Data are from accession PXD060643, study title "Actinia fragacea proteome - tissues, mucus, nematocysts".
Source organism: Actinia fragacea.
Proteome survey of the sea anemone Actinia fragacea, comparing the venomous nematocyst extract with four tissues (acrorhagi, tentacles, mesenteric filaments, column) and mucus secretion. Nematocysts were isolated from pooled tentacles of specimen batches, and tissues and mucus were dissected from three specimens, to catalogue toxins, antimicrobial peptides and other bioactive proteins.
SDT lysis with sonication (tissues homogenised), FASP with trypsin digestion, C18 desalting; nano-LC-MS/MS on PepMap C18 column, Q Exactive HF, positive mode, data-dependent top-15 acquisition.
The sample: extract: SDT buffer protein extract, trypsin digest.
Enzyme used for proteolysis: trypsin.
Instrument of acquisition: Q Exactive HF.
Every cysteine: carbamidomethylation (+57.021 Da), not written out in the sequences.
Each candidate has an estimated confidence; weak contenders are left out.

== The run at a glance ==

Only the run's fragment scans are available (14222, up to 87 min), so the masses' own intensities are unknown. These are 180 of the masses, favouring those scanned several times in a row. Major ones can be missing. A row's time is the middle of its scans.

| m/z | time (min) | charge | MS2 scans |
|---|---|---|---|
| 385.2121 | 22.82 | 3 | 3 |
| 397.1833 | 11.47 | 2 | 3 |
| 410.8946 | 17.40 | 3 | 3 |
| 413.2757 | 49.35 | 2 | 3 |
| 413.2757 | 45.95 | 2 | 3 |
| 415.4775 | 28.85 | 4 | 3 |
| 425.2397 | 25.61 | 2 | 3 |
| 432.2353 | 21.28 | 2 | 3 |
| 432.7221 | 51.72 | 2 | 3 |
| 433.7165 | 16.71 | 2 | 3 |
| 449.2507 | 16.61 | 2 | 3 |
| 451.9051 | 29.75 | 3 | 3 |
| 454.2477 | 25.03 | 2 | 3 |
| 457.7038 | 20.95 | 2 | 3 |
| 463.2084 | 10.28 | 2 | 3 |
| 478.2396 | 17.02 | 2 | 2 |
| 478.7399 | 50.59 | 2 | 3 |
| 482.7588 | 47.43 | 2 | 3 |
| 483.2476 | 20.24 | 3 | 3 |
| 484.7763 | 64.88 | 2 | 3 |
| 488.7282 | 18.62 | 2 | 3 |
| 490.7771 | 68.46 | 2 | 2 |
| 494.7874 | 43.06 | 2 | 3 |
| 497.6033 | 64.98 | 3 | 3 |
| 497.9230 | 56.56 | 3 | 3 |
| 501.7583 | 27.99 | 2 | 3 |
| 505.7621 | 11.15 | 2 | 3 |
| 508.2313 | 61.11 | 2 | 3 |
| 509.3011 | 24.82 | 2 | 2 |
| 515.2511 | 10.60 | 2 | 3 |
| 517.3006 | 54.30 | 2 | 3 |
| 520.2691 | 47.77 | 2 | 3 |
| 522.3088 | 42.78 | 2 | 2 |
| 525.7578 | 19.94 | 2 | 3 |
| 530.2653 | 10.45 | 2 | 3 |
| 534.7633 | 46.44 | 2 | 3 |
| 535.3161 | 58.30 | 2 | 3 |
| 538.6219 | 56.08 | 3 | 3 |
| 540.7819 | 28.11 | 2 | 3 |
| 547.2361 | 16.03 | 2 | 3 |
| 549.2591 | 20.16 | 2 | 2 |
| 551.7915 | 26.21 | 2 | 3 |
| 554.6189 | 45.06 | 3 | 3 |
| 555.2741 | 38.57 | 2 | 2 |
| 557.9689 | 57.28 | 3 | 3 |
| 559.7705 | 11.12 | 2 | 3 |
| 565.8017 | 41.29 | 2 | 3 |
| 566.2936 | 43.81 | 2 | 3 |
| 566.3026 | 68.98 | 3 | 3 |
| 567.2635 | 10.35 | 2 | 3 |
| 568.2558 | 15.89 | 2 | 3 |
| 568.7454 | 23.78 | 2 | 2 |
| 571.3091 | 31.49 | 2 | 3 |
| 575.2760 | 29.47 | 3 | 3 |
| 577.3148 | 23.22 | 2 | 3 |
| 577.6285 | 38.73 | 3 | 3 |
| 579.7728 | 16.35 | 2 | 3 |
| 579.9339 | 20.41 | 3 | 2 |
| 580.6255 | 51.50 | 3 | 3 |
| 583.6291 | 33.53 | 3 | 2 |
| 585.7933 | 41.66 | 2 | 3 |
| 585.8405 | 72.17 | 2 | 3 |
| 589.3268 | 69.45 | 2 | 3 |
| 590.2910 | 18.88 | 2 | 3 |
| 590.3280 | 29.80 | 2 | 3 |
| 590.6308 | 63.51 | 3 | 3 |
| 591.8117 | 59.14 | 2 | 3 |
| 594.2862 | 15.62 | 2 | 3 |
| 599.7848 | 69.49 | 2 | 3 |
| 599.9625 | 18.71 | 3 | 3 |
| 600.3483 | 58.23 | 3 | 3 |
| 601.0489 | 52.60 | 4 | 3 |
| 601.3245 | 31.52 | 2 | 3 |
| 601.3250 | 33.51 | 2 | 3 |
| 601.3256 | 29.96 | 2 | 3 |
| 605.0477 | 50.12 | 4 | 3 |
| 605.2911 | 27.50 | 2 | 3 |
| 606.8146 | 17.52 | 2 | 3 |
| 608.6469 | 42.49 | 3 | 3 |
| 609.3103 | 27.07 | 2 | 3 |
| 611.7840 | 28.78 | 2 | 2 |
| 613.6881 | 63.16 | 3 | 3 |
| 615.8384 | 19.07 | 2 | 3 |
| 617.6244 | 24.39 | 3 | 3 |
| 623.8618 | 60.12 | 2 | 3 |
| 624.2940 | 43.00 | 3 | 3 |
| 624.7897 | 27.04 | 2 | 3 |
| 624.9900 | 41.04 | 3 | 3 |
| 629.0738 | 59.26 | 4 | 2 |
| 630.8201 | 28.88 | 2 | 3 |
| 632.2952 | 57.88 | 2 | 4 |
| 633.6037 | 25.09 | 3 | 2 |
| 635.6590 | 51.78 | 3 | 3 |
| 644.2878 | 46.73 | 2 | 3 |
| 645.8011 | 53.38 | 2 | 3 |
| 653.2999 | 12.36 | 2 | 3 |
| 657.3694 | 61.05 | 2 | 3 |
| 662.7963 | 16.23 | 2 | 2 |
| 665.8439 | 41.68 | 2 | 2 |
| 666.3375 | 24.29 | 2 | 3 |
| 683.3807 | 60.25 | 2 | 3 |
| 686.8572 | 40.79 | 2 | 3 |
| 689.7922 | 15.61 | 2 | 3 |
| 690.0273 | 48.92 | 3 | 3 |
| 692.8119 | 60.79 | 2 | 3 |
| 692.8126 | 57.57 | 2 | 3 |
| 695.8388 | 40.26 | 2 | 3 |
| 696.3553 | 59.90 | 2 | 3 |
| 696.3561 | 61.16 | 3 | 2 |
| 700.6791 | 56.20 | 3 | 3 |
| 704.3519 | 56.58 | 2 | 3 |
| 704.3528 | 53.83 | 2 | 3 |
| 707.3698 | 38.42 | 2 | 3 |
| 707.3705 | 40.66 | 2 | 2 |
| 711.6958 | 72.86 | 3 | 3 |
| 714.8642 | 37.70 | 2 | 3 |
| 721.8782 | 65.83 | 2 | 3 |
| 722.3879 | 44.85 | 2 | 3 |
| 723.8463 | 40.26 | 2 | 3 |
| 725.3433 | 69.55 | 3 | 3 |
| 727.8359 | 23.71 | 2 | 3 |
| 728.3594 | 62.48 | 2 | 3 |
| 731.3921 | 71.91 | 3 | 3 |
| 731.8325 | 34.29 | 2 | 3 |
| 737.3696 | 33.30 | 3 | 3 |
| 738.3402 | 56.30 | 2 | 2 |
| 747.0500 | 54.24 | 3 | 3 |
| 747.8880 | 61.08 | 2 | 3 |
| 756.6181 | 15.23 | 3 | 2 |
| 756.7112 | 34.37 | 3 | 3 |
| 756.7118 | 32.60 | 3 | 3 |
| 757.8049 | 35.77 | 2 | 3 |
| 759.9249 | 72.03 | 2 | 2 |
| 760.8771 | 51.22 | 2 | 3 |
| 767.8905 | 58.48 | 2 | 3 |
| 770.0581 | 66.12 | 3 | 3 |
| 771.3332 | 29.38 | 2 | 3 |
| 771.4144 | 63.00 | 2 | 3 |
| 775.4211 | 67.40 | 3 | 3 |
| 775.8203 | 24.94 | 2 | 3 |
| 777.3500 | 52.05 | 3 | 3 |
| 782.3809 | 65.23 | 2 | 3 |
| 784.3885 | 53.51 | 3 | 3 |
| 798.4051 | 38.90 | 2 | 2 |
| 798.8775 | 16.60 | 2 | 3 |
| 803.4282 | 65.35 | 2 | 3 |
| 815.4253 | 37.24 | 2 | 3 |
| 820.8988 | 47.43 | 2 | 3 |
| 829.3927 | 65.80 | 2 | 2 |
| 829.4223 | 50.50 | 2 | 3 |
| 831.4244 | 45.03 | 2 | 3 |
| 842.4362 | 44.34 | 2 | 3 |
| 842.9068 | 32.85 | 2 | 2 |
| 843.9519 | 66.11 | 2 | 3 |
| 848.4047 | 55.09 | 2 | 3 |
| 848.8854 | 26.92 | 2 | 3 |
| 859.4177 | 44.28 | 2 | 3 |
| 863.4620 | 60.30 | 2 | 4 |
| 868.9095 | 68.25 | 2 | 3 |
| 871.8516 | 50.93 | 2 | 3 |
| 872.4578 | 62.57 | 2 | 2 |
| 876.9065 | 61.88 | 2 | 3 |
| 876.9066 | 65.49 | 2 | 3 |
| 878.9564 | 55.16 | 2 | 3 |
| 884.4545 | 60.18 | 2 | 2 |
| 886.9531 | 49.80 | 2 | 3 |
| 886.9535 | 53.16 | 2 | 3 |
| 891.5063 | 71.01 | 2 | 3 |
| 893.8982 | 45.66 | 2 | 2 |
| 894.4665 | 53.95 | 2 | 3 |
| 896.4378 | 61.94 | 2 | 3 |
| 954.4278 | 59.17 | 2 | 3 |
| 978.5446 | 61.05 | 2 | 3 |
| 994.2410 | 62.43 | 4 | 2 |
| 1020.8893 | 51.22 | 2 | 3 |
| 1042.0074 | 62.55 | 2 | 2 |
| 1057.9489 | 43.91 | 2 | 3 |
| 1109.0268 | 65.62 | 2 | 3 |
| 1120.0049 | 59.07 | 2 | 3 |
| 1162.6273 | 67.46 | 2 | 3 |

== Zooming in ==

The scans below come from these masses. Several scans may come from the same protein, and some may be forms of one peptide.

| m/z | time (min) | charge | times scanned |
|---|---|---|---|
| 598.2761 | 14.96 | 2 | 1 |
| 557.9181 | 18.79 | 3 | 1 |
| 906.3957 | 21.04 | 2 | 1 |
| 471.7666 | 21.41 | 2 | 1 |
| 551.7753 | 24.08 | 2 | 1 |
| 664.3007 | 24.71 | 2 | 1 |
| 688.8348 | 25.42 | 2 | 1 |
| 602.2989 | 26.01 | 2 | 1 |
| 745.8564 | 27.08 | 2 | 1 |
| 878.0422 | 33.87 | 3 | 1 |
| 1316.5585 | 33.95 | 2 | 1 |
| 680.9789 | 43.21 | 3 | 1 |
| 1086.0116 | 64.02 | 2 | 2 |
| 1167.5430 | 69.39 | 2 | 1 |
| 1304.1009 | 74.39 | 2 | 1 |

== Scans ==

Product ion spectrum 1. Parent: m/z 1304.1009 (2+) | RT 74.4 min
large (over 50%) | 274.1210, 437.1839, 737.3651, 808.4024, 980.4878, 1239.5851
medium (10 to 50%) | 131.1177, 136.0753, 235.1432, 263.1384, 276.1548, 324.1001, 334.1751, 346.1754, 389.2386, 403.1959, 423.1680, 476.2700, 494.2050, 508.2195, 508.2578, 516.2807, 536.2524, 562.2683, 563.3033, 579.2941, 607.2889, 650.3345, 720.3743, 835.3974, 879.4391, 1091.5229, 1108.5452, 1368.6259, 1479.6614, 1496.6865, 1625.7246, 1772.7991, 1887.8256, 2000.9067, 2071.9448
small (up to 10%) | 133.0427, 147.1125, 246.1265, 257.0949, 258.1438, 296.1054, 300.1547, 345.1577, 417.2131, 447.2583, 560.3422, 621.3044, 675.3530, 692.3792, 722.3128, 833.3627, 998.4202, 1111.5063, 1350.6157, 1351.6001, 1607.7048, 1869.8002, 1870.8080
Best hit: LCYVALDFEQEMQTAASSSSLEK - very strong
Protein: a variant or close relative of Actin, cytoplasmic-like (LOC116301916, A0A6P8IJM9, Actinia tenebrosa)
Ion assignments:
* 274.12 = b2
* 437.18 = b3
* 737.37 = y7
* 808.40 = y8
* 980.49 = y10
* 1887.83 = y17
* 879.44 = y9
* 607.29 = b5
* 1772.80 = y16
* 494.21 = internal CYVA
* 650.33 = y6
* 1496.69 = y14
* 423.17 = internal CYV
* 1108.55 = y11
* 536.25 = b4
* 1625.72 = y15
* 136.08 = imm. Y
* 563.30 = y5
* 2000.91 = y18
* 579.29 = a5
* 2071.94 = y19
* 1479.66 = y14-NH3
* 476.27 = y4
* 508.26 = a4
* 720.37 = b6
* 1091.52 = y11-NH3
* 324.10 = internal CY
* 263.14 = internal YV
* 334.18 = internal YVA
* 235.14 = internal YV-CO
* 276.15 = y2
* 835.40 = b7
* 389.24 = y3
* 1870.81 = y17-H2O isotope
* 692.38 = a6
* 246.13 = a2
* 447.26 = internal YVAL
* 258.14 = y2-H2O
* 296.11 = internal CY-CO
* 1607.70 = y15-H2O
* 300.15 = internal ALD
* 1111.51 = b9
* 1869.80 = y17-H2O
* 147.11 = y1
* 133.04 = imm. C(cam)

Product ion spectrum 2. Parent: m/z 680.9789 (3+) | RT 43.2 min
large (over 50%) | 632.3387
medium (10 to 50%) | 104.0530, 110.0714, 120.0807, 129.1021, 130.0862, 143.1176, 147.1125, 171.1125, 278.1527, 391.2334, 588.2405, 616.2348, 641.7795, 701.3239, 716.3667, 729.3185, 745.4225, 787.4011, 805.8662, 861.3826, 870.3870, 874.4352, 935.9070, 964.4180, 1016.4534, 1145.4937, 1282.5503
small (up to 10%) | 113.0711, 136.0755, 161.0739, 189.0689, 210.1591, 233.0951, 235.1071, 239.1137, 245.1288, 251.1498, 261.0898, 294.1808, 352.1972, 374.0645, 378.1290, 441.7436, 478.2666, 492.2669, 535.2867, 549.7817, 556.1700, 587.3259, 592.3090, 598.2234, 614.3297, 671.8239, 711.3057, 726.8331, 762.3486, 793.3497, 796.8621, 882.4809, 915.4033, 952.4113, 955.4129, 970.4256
Best hit: LGMESAGIHETCYNSIMK - very strong
Protein: Actin, cytoplasmic-like (LOC116301916, A0A6P8IJM9, Actinia tenebrosa)
Ion assignments:
* 104.05 = imm. M
* 964.42 = y17++
* 147.11 = y1
* 805.87 = y14++
* 391.23 = y3
* 1282.55 = y10
* 278.15 = y2
* 129.10 = y1-H2O
* 171.11 = b2
* 641.78 = y10++
* 110.07 = imm. H
* 1145.49 = y9
* 1016.45 = y8
* 870.39 = y15++
* 130.09 = y1-NH3
* 861.38 = y15-H2O++
* 935.91 = y16++
* 143.12 = a2
* 762.35 = y13++
* 261.09 = internal ME
* 478.27 = y4
* 726.83 = y12++
* 233.10 = internal ME-CO
* 189.07 = internal GM
* 955.41 = y17-H2O++
* 245.13 = internal IM
* 796.86 = y14-H2O++
* 915.40 = y7
* 251.15 = internal IH
* 592.31 = y5
* 136.08 = imm. Y
* 161.07 = internal GM-CO

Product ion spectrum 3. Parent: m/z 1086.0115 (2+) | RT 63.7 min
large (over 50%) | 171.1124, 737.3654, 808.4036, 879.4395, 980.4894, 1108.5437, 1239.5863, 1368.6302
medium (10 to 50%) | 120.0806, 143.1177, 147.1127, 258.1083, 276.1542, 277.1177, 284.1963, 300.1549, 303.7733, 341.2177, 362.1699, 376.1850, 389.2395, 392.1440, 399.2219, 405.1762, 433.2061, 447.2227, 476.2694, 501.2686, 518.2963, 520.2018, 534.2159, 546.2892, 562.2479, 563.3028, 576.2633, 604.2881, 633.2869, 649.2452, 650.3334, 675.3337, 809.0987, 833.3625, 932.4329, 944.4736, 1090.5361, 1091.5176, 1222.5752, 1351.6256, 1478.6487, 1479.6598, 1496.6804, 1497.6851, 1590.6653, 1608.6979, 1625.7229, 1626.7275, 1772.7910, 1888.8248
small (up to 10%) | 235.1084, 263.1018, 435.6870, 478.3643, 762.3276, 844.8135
Compared with scan 1, this peptide measures about 436.18 Da lighter. Shared peaks include that scan's y7, y8, y9, y10, y11, y14, y15 and y16. Moved by the same mass: that scan's b5 to 171.11 (b2 here), b6 to 284.20 (b3 here), b7 to 399.22 (b4 here), b9 to 675.33 (b6 here).
Best hit: VALDFEQEMQTAASSSSLEK - very strong
Protein: a variant or close relative of Actin, cytoplasmic-like (LOC116301916, A0A6P8IJM9, Actinia tenebrosa)
Ion assignments:
* 980.49 = y10
* 1368.63 = y13
* 737.37 = y7
* 1239.59 = y12
* 808.40 = y8
* 879.44 = y9
* 1108.54 = y11
* 171.11 = b2
* 650.33 = y6
* 399.22 = b4
* 1626.73 = y15 isotope
* 1479.66 = y14-NH3
* 1497.69 = y14 isotope
* 1625.72 = y15
* 1091.52 = y11-NH3
* 300.15 = internal ALD
* 1496.68 = y14
* 563.30 = y5
* 932.43 = b8
* 258.11 = internal EQ
* 143.12 = a2
* 675.33 = b6
* 120.08 = imm. F
* 1772.79 = y16
* 392.14 = internal DFE
* 276.15 = y2
* 277.12 = internal FE
* 518.30 = a5
* 476.27 = y4
* 376.19 = internal LDF
* 389.24 = y3
* 405.18 = internal FEQ
* 284.20 = b3
* 546.29 = b5
* 147.11 = y1
* 447.22 = internal ALDF
* 1090.54 = y11-H2O
* 520.20 = internal DFEQ
* 534.22 = internal FEQE
* 263.10 = internal DF
* 235.11 = internal DF-CO

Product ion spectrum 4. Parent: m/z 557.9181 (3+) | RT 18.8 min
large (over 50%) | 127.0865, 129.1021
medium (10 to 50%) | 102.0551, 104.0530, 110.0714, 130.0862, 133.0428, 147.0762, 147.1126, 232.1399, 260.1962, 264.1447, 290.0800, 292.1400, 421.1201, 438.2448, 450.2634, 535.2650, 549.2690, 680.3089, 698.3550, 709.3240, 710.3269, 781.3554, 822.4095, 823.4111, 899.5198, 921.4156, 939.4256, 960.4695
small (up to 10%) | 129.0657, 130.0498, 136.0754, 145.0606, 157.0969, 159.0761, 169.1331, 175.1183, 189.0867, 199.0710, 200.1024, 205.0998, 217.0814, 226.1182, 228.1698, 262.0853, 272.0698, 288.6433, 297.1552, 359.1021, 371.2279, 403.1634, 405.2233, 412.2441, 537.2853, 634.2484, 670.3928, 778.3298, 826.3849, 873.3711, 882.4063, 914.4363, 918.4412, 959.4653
Best hit: VKDTCEGTTMCEIK - very strong
Protein: Complement C1q subcomponent subunit B-like isoform X1 (LOC116299674, A0A6P8IDG2, Actinia tenebrosa)
Ion assignments:
* 129.10 = y1-H2O
* 549.27 = y4
* 781.36 = y6
* 680.31 = y5
* 147.11 = y1
* 260.20 = y2
* 102.06 = imm. E
* 133.04 = imm. C(cam)
* 130.09 = y1-NH3
* 921.42 = y8-H2O
* 939.43 = y8
* 104.05 = imm. M
* 421.12 = internal MCE
* 882.41 = y7
* 228.17 = b2
* 403.16 = internal CEI
* 371.23 = y3-H2O
* 873.37 = b8-H2O
* 778.33 = y13-NH3++

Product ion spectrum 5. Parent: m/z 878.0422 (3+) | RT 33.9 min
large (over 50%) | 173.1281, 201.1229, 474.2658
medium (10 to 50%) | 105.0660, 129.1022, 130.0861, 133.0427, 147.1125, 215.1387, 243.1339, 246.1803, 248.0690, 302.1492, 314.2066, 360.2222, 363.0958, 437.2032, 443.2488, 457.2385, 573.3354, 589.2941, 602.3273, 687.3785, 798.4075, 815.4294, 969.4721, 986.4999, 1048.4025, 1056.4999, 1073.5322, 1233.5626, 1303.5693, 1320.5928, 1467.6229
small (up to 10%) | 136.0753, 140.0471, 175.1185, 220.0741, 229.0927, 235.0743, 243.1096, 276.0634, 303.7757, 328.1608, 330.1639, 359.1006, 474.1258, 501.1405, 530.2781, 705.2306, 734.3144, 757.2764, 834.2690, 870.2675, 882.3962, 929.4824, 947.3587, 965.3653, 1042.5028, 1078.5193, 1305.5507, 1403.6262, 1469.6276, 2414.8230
Best hit: SIIESCDCTVM[+15.9949]SCSGNQNVNNVK - very strong
Protein: GPI-anchored protein pfl2 (LOC116288024, A0A6P8H562, Actinia tenebrosa)
Ion assignments:
* 201.12 = b2
* 173.13 = a2
* 474.27 = y4
* 1073.53 = y10
* 147.11 = y1
* 1320.59 = y12
* 687.38 = y6
* 986.50 = y9
* 314.21 = b3
* 243.13 = internal IE
* 1233.56 = y11
* 360.22 = y3
* 573.34 = y5
* 815.43 = y7
* 129.10 = y1-H2O
* 246.18 = y2
* 133.04 = imm. C(cam)
* 443.25 = b4
* 1467.62 = y13
* 1056.50 = y10-NH3
* 457.24 = y4-NH3
* 798.41 = y7-NH3
* 1048.40 = b9-H2O
* 130.09 = y1-NH3
* 248.07 = internal SC
* 215.14 = internal IE-CO
* 1303.57 = y12-NH3
* 969.47 = y9-NH3
* 363.10 = internal SCD
* 1403.63 = y13-CH4SO
* 328.16 = internal NVN
* 330.16 = internal IES
* 235.07 = internal M[+15.9949]S
* 947.36 = b8-H2O
* 276.06 = internal CD
* 220.07 = internal SC-CO
* 929.48 = y8
* 530.28 = b5
* 229.09 = internal NN
* 965.37 = b8
* 243.11 = internal NQ
* 734.31 = y13++

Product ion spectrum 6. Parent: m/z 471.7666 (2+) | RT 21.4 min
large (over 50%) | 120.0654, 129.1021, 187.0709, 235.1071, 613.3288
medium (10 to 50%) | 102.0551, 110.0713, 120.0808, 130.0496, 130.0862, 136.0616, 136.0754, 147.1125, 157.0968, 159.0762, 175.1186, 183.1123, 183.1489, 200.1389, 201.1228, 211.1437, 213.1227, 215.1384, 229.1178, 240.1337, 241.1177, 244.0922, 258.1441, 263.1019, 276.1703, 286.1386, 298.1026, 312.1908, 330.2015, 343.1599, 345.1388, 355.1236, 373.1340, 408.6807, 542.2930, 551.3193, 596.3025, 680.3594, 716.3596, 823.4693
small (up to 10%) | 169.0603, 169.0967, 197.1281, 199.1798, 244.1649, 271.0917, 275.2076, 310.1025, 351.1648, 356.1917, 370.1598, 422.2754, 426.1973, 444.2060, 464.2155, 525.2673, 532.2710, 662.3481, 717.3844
Best hit: KELGNAPLT - strong
Protein: GPI-anchored protein pfl2 (LOC116288024, A0A6P8H562, Actinia tenebrosa)
Ion assignments:
* 613.33 = b6
* 120.07 = y1
* 102.06 = y1-H2O
* 596.30 = b6-NH3
* 312.19 = y3-H2O
* 215.14 = y2-H2O
* 241.12 = b2-NH3
* 823.47 = b8
* 240.13 = b2-H2O
* 258.14 = b2
* 330.20 = y3
* 542.29 = b5
* 525.27 = b5-NH3
* 356.19 = internal LGNA

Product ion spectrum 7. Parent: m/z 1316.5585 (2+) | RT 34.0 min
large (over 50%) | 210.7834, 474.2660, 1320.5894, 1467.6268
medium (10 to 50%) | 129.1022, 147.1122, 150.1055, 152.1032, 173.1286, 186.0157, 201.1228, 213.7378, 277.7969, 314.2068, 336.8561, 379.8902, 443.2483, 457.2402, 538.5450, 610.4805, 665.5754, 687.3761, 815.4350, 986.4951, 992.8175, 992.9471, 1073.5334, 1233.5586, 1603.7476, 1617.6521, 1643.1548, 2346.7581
The same neutral mass as scan 5, in a different charge state and at about the same time. Shared peaks include scan 5's y4, y6, y7, y9, y10, y11, y12 and y13.
Best hit: SIIESCDCTVM[+15.9949]SCSGNQNVNNVK - very strong
Protein: GPI-anchored protein pfl2 (LOC116288024, A0A6P8H562, Actinia tenebrosa)
Ion assignments:
* 1467.63 = y13
* 1320.59 = y12
* 474.27 = y4
* 1233.56 = y11
* 986.50 = y9
* 687.38 = y6
* 314.21 = b3
* 1603.75 = y15-CH4SO
* 1073.53 = y10
* 815.44 = y7
* 173.13 = a2
* 457.24 = y4-NH3
* 201.12 = b2
* 443.25 = b4
* 129.10 = y1-H2O
* 147.11 = y1

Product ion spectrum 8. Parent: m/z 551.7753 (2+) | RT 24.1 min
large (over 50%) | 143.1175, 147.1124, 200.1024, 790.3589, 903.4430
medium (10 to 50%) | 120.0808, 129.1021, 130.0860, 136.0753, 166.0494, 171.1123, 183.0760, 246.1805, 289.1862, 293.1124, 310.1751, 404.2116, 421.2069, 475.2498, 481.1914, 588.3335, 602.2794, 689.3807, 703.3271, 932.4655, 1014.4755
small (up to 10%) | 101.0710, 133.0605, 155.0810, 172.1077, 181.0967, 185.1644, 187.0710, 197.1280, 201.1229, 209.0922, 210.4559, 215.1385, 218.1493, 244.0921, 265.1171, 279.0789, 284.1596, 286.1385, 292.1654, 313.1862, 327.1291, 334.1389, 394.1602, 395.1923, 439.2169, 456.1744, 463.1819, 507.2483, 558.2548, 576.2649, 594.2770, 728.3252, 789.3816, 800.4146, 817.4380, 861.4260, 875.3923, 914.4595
Best hit: AQISTYEYK - very strong
Protein: GPI-anchored protein pfl2 (LOC116288024, A0A6P8H562, Actinia tenebrosa)
Ion assignments:
* 200.10 = b2
* 903.44 = y7
* 147.11 = y1
* 790.36 = y6
* 183.08 = b2-NH3
* 310.18 = y2
* 129.10 = y1-H2O
* 130.09 = y1-NH3
* 481.19 = internal STYE
* 602.28 = y4
* 136.08 = imm. Y
* 1014.48 = y8-NH3
* 293.11 = internal YE
* 703.33 = y5
* 421.21 = y3-H2O
* 439.22 = y3
* 172.11 = a2
* 101.07 = imm. Q
* 507.25 = y8-H2O++
* 394.16 = internal TYE
* 201.12 = internal IS
* 265.12 = internal TY
* 313.19 = b3
* 292.17 = y2-H2O
* 456.17 = internal YEY

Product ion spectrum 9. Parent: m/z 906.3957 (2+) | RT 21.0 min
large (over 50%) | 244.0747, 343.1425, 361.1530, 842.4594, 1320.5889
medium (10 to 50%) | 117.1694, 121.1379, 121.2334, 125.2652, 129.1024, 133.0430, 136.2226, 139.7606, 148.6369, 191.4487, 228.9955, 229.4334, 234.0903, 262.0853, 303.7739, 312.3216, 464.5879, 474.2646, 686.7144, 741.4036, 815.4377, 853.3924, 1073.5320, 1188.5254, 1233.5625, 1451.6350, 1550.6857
Against scan 7, the neutral mass is about 820.33 Da lighter. The peaks in common include scan 7's y4, y7, y10, y11 and y12.
Best hit: CTVMSCSGNQNVNNVK - strong
Protein: GPI-anchored protein pfl2 (LOC116288024, A0A6P8H562, Actinia tenebrosa)
Ion assignments:
* 343.14 = b3-H2O
* 361.15 = b3
* 1320.59 = y12
* 244.07 = b2-H2O
* 262.09 = b2
* 474.26 = y4
* 1073.53 = y10
* 1451.64 = y13
* 1233.56 = y11
* 129.10 = y1-H2O
* 815.44 = y7
* 234.09 = a2
* 133.04 = a1

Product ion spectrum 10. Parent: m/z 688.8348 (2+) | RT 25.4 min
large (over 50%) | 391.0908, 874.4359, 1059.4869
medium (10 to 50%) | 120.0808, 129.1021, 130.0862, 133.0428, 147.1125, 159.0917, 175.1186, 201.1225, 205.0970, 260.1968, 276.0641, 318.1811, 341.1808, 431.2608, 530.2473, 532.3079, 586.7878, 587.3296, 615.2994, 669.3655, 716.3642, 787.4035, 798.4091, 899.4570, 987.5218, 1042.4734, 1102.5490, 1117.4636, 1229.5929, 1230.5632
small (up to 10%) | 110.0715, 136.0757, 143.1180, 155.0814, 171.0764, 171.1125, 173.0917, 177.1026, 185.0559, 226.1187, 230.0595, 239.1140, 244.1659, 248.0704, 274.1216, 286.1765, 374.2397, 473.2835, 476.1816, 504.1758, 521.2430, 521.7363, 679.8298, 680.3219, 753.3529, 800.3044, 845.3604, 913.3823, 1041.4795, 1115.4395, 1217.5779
Best hit: FGLCTEHTGNLK - very strong
Protein: Complement C1q subcomponent subunit B-like isoform X1 (LOC116299674, A0A6P8IDG2, Actinia tenebrosa)
Ion assignments:
* 1059.49 = y9
* 133.04 = imm. C(cam)
* 120.08 = imm. F
* 899.46 = y8
* 530.25 = y9++
* 147.11 = y1
* 129.10 = y1-H2O
* 205.10 = b2
* 532.31 = y5
* 669.37 = y6
* 615.30 = y11++
* 586.79 = y10++
* 798.41 = y7
* 260.20 = y2
* 318.18 = b3
* 431.26 = y4
* 1230.56 = b11
* 130.09 = y1-NH3
* 1117.46 = b10
* 1229.59 = y11
* 143.12 = internal GL-CO
* 680.32 = precursor-NH3++
* 521.24 = y9-H2O++
* 110.07 = imm. H
* 679.83 = precursor-H2O++
* 1041.48 = y9-H2O
* 239.11 = internal HT
* 177.10 = a2
* 521.74 = y9-NH3++
* 845.36 = b7
* 274.12 = internal LC
* 171.11 = internal GL
* 374.24 = y3

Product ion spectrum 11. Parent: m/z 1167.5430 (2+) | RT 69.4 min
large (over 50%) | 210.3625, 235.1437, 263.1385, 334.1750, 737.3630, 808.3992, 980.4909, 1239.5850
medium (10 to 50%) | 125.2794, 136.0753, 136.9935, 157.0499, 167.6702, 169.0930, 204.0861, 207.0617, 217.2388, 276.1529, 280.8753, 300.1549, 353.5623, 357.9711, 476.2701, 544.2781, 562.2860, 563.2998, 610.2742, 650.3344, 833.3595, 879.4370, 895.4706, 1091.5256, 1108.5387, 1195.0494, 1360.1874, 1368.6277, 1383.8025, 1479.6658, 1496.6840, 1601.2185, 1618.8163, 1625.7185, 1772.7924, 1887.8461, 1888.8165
Compared with scan 3, this peptide measures about 163.06 Da heavier. Recurring here: that scan's y9, y10, y11, y12, y13, y14, y15 and y16. Shifted by that mass: scan 3's b2 to 334.18 (b3 here), b4 to 562.29 (b5 here).
Best hit: YVALDFEQEMQTAASSSSLEK - very strong
Protein: a variant or close relative of Actin, cytoplasmic-like (LOC116301916, A0A6P8IJM9, Actinia tenebrosa)
Ion assignments:
* 263.14 = b2
* 334.18 = b3
* 737.36 = y7
* 808.40 = y8
* 1239.59 = y12
* 980.49 = y10
* 235.14 = a2
* 879.44 = y9
* 1368.63 = y13
* 1108.54 = y11
* 1772.79 = y16
* 1625.72 = y15
* 136.08 = imm. Y
* 300.15 = internal ALD
* 1496.68 = y14
* 476.27 = y4
* 1479.67 = y14-NH3
* 563.30 = y5
* 650.33 = y6
* 562.29 = b5
* 544.28 = b5-H2O
* 1091.53 = y11-NH3
* 276.15 = y2

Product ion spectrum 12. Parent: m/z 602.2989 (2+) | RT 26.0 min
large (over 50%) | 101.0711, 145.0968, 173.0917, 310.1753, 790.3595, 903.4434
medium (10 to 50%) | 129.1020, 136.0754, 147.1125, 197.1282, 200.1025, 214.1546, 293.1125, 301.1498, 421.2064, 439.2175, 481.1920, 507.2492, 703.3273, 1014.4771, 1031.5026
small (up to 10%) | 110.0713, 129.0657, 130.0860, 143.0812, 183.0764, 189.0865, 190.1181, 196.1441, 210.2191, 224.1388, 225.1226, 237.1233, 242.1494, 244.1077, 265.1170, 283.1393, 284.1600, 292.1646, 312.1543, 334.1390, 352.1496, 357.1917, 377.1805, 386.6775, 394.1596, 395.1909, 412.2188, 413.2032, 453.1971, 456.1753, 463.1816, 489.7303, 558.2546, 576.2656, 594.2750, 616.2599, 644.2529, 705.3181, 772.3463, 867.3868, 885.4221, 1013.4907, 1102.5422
Against scan 8, the neutral mass is about 101.05 Da heavier. The peaks in common include scan 8's y1, y2, y3, y5, y6 and y7. Moved by the same mass: that scan's b2 to 301.15 (b3 here).
Best hit: TAQISTYEYK - very strong
Protein: GPI-anchored protein pfl2 (LOC116288024, A0A6P8H562, Actinia tenebrosa)
Ion assignments:
* 145.10 = a2
* 101.07 = imm. Q
* 790.36 = y6
* 903.44 = y7
* 173.09 = b2
* 310.18 = y2
* 301.15 = b3
* 507.25 = y8-H2O++
* 1014.48 = y8-NH3
* 1031.50 = y8
* 703.33 = y5
* 214.15 = internal QI-CO
* 147.11 = y1
* 200.10 = internal AQ
* 439.22 = y3
* 421.21 = y3-H2O
* 136.08 = imm. Y
* 481.19 = internal STYE
* 293.11 = internal YE
* 129.10 = y1-H2O
* 334.14 = internal STY-H2O
* 130.09 = y1-NH3
* 394.16 = internal TYE
* 242.15 = internal QI
* 292.16 = y2-H2O
* 1013.49 = y8-H2O
* 265.12 = internal TY
* 352.15 = internal STY
* 772.35 = y6-H2O
* 456.18 = internal YEY
* 283.14 = b3-H2O
* 237.12 = internal TY-CO
* 1102.54 = y9
* 189.09 = internal ST
* 386.68 = y6-H2O++

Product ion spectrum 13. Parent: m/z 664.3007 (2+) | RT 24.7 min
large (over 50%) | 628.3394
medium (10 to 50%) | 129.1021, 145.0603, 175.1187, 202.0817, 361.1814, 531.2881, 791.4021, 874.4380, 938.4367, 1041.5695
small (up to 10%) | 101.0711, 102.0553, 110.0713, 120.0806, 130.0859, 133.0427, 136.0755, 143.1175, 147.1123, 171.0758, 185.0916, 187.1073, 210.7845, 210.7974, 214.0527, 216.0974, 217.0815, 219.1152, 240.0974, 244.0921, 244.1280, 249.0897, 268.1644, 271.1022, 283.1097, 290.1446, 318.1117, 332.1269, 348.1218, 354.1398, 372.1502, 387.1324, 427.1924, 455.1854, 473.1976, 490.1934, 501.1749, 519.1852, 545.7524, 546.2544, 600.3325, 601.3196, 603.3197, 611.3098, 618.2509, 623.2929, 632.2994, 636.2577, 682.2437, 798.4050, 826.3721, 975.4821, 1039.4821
Best hit: SGGSTM[+15.9949]YPGIADR - very strong
Protein: Actin, cytoplasmic-like (LOC116301916, A0A6P8IJM9, Actinia tenebrosa)
Ion assignments:
* 628.34 = y6
* 791.40 = y7
* 175.12 = y1
* 361.18 = y3
* 874.44 = y8-CH4SO
* 938.44 = y8
* 531.29 = y5
* 145.06 = b2
* 202.08 = b3
* 1039.48 = y9
* 136.08 = imm. Y
* 975.48 = y9-CH4SO
* 632.30 = precursor-CH4SO++
* 249.09 = internal TM[+15.9949]
* 372.15 = b5-H2O
* 519.19 = b6-H2O
* 636.26 = b7-CH4SO
* 271.10 = b4-H2O
* 290.14 = y2
* 268.16 = internal PGI
* 473.20 = b6-CH4SO
* 611.31 = y6-NH3
* 682.24 = b7-H2O

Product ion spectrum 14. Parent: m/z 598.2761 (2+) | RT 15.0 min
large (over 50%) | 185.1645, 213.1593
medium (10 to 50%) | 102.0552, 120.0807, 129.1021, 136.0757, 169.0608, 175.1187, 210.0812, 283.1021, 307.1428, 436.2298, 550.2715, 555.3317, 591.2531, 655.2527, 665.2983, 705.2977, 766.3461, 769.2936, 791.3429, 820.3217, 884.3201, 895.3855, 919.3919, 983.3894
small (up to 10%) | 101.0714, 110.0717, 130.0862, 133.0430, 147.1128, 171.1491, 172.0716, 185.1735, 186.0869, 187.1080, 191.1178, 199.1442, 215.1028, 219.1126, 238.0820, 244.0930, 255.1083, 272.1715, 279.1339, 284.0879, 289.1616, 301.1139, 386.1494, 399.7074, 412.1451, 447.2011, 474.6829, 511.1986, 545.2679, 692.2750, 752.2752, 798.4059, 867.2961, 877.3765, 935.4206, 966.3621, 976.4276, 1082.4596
Best hit: LVVDNGSGM[+15.9949]CK - very strong
Protein: Actin, cytoplasmic-like (LOC116301916, A0A6P8IJM9, Actinia tenebrosa)
Ion assignments:
* 185.16 = a2
* 213.16 = b2
* 983.39 = y9
* 919.39 = y9-CH4SO
* 884.32 = y8
* 129.10 = y1-H2O
* 769.29 = y7
* 820.32 = y8-CH4SO
* 655.25 = y6
* 705.30 = y7-CH4SO
* 307.14 = y2
* 591.25 = y6-CH4SO
* 511.20 = y4
* 867.30 = y8-NH3
* 147.11 = y1
* 133.04 = imm. C(cam)
* 130.09 = y1-NH3
* 966.36 = y9-NH3
* 752.28 = y7-NH3
* 1082.46 = y10
* 447.20 = y4-CH4SO

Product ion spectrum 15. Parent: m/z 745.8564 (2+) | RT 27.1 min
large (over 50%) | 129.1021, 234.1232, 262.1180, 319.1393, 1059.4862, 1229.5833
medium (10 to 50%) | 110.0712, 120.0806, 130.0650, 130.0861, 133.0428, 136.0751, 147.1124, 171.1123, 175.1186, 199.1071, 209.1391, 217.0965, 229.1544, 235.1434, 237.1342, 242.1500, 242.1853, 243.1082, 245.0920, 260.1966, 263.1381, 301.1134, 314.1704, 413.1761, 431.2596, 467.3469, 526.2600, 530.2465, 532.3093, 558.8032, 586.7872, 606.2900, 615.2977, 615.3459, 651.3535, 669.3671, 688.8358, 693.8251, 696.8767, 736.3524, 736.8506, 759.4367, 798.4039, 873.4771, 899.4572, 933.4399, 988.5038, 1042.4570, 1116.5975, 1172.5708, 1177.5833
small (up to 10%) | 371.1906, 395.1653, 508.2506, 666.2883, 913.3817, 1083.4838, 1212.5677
Compared with scan 10, this peptide measures about 114.04 Da heavier. Shared peaks include scan 10's y6, y7, y8, y9, y9++, y10++, y11 and y11++. Moved by the same mass: that scan's b2 to 319.14 (b3 here).
Best hit: NFGLCTEHTGNLK - very strong
Protein: Complement C1q subcomponent subunit B-like isoform X1 (LOC116299674, A0A6P8IDG2, Actinia tenebrosa)
Ion assignments:
* 234.12 = a2
* 262.12 = b2
* 1059.49 = y9
* 319.14 = b3
* 1229.58 = y11
* 129.10 = y1-H2O
* 120.08 = imm. F
* 669.37 = y6
* 899.46 = y8
* 736.85 = precursor-H2O++
* 615.30 = y11++
* 532.31 = y5
* 147.11 = y1
* 688.84 = y12++
* 1172.57 = y10
* 110.07 = imm. H
* 530.25 = y9++
* 431.26 = y4
* 133.04 = imm. C(cam)
* 798.40 = y7
* 130.09 = y1-NH3
* 260.20 = y2
* 586.79 = y10++
* 171.11 = internal GL
* 242.19 = y2-H2O
* 606.29 = y11-H2O++
* 245.09 = b2-NH3
* 651.35 = y6-H2O
* 1212.57 = y11-NH3

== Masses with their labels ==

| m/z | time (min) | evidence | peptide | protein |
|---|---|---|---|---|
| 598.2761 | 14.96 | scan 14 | LVVDNGSGM[+15.9949]CK | Actin, cytoplasmic-like (A0A6P8IJM9) |
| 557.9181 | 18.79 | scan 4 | VKDTCEGTTMCEIK | Complement C1q subcomponent subunit B-like isoform X1 (A0A6P8IDG2) |
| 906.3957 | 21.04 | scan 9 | CTVMSCSGNQNVNNVK | GPI-anchored protein pfl2 (A0A6P8H562) |
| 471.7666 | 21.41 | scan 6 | KELGNAPLT | GPI-anchored protein pfl2 (A0A6P8H562) |
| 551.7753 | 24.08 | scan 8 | AQISTYEYK | GPI-anchored protein pfl2 (A0A6P8H562) |
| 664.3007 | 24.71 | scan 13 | SGGSTM[+15.9949]YPGIADR | Actin, cytoplasmic-like (A0A6P8IJM9) |
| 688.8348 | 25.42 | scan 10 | FGLCTEHTGNLK | Complement C1q subcomponent subunit B-like isoform X1 (A0A6P8IDG2) |
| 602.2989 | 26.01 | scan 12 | TAQISTYEYK | GPI-anchored protein pfl2 (A0A6P8H562) |
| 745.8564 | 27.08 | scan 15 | NFGLCTEHTGNLK | Complement C1q subcomponent subunit B-like isoform X1 (A0A6P8IDG2) |
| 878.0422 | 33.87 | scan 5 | SIIESCDCTVM[+15.9949]SCSGNQNVNNVK | GPI-anchored protein pfl2 (A0A6P8H562) |
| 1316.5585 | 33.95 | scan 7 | SIIESCDCTVM[+15.9949]SCSGNQNVNNVK | GPI-anchored protein pfl2 (A0A6P8H562) |
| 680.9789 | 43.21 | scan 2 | LGMESAGIHETCYNSIMK | Actin, cytoplasmic-like (A0A6P8IJM9) |
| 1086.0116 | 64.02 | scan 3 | VALDFEQEMQTAASSSSLEK | a variant or close relative of Actin, cytoplasmic-like (A0A6P8IJM9) |
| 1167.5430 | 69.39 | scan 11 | YVALDFEQEMQTAASSSSLEK | a variant or close relative of Actin, cytoplasmic-like (A0A6P8IJM9) |
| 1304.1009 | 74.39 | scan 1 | LCYVALDFEQEMQTAASSSSLEK | a variant or close relative of Actin, cytoplasmic-like (A0A6P8IJM9) |

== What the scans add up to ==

- Scans 1, 2, 3, 11, 13 and 14: 6 peptides of Actin, cytoplasmic-like (LOC116301916, A0A6P8IJM9, Actinia tenebrosa) or of its close relatives.
- Scans 4, 10 and 15: 3 peptides of Complement C1q subcomponent subunit B-like isoform X1 (LOC116299674, A0A6P8IDG2, Actinia tenebrosa). These scans cover residues 177-189 and 204-217 of its 263 residues.
- Scans 5, 6, 7, 8, 9 and 12: 5 peptides of GPI-anchored protein pfl2 (LOC116288024, A0A6P8H562, Actinia tenebrosa). These scans cover residues 192-201, 238-246 and 311-333 of its 349 residues.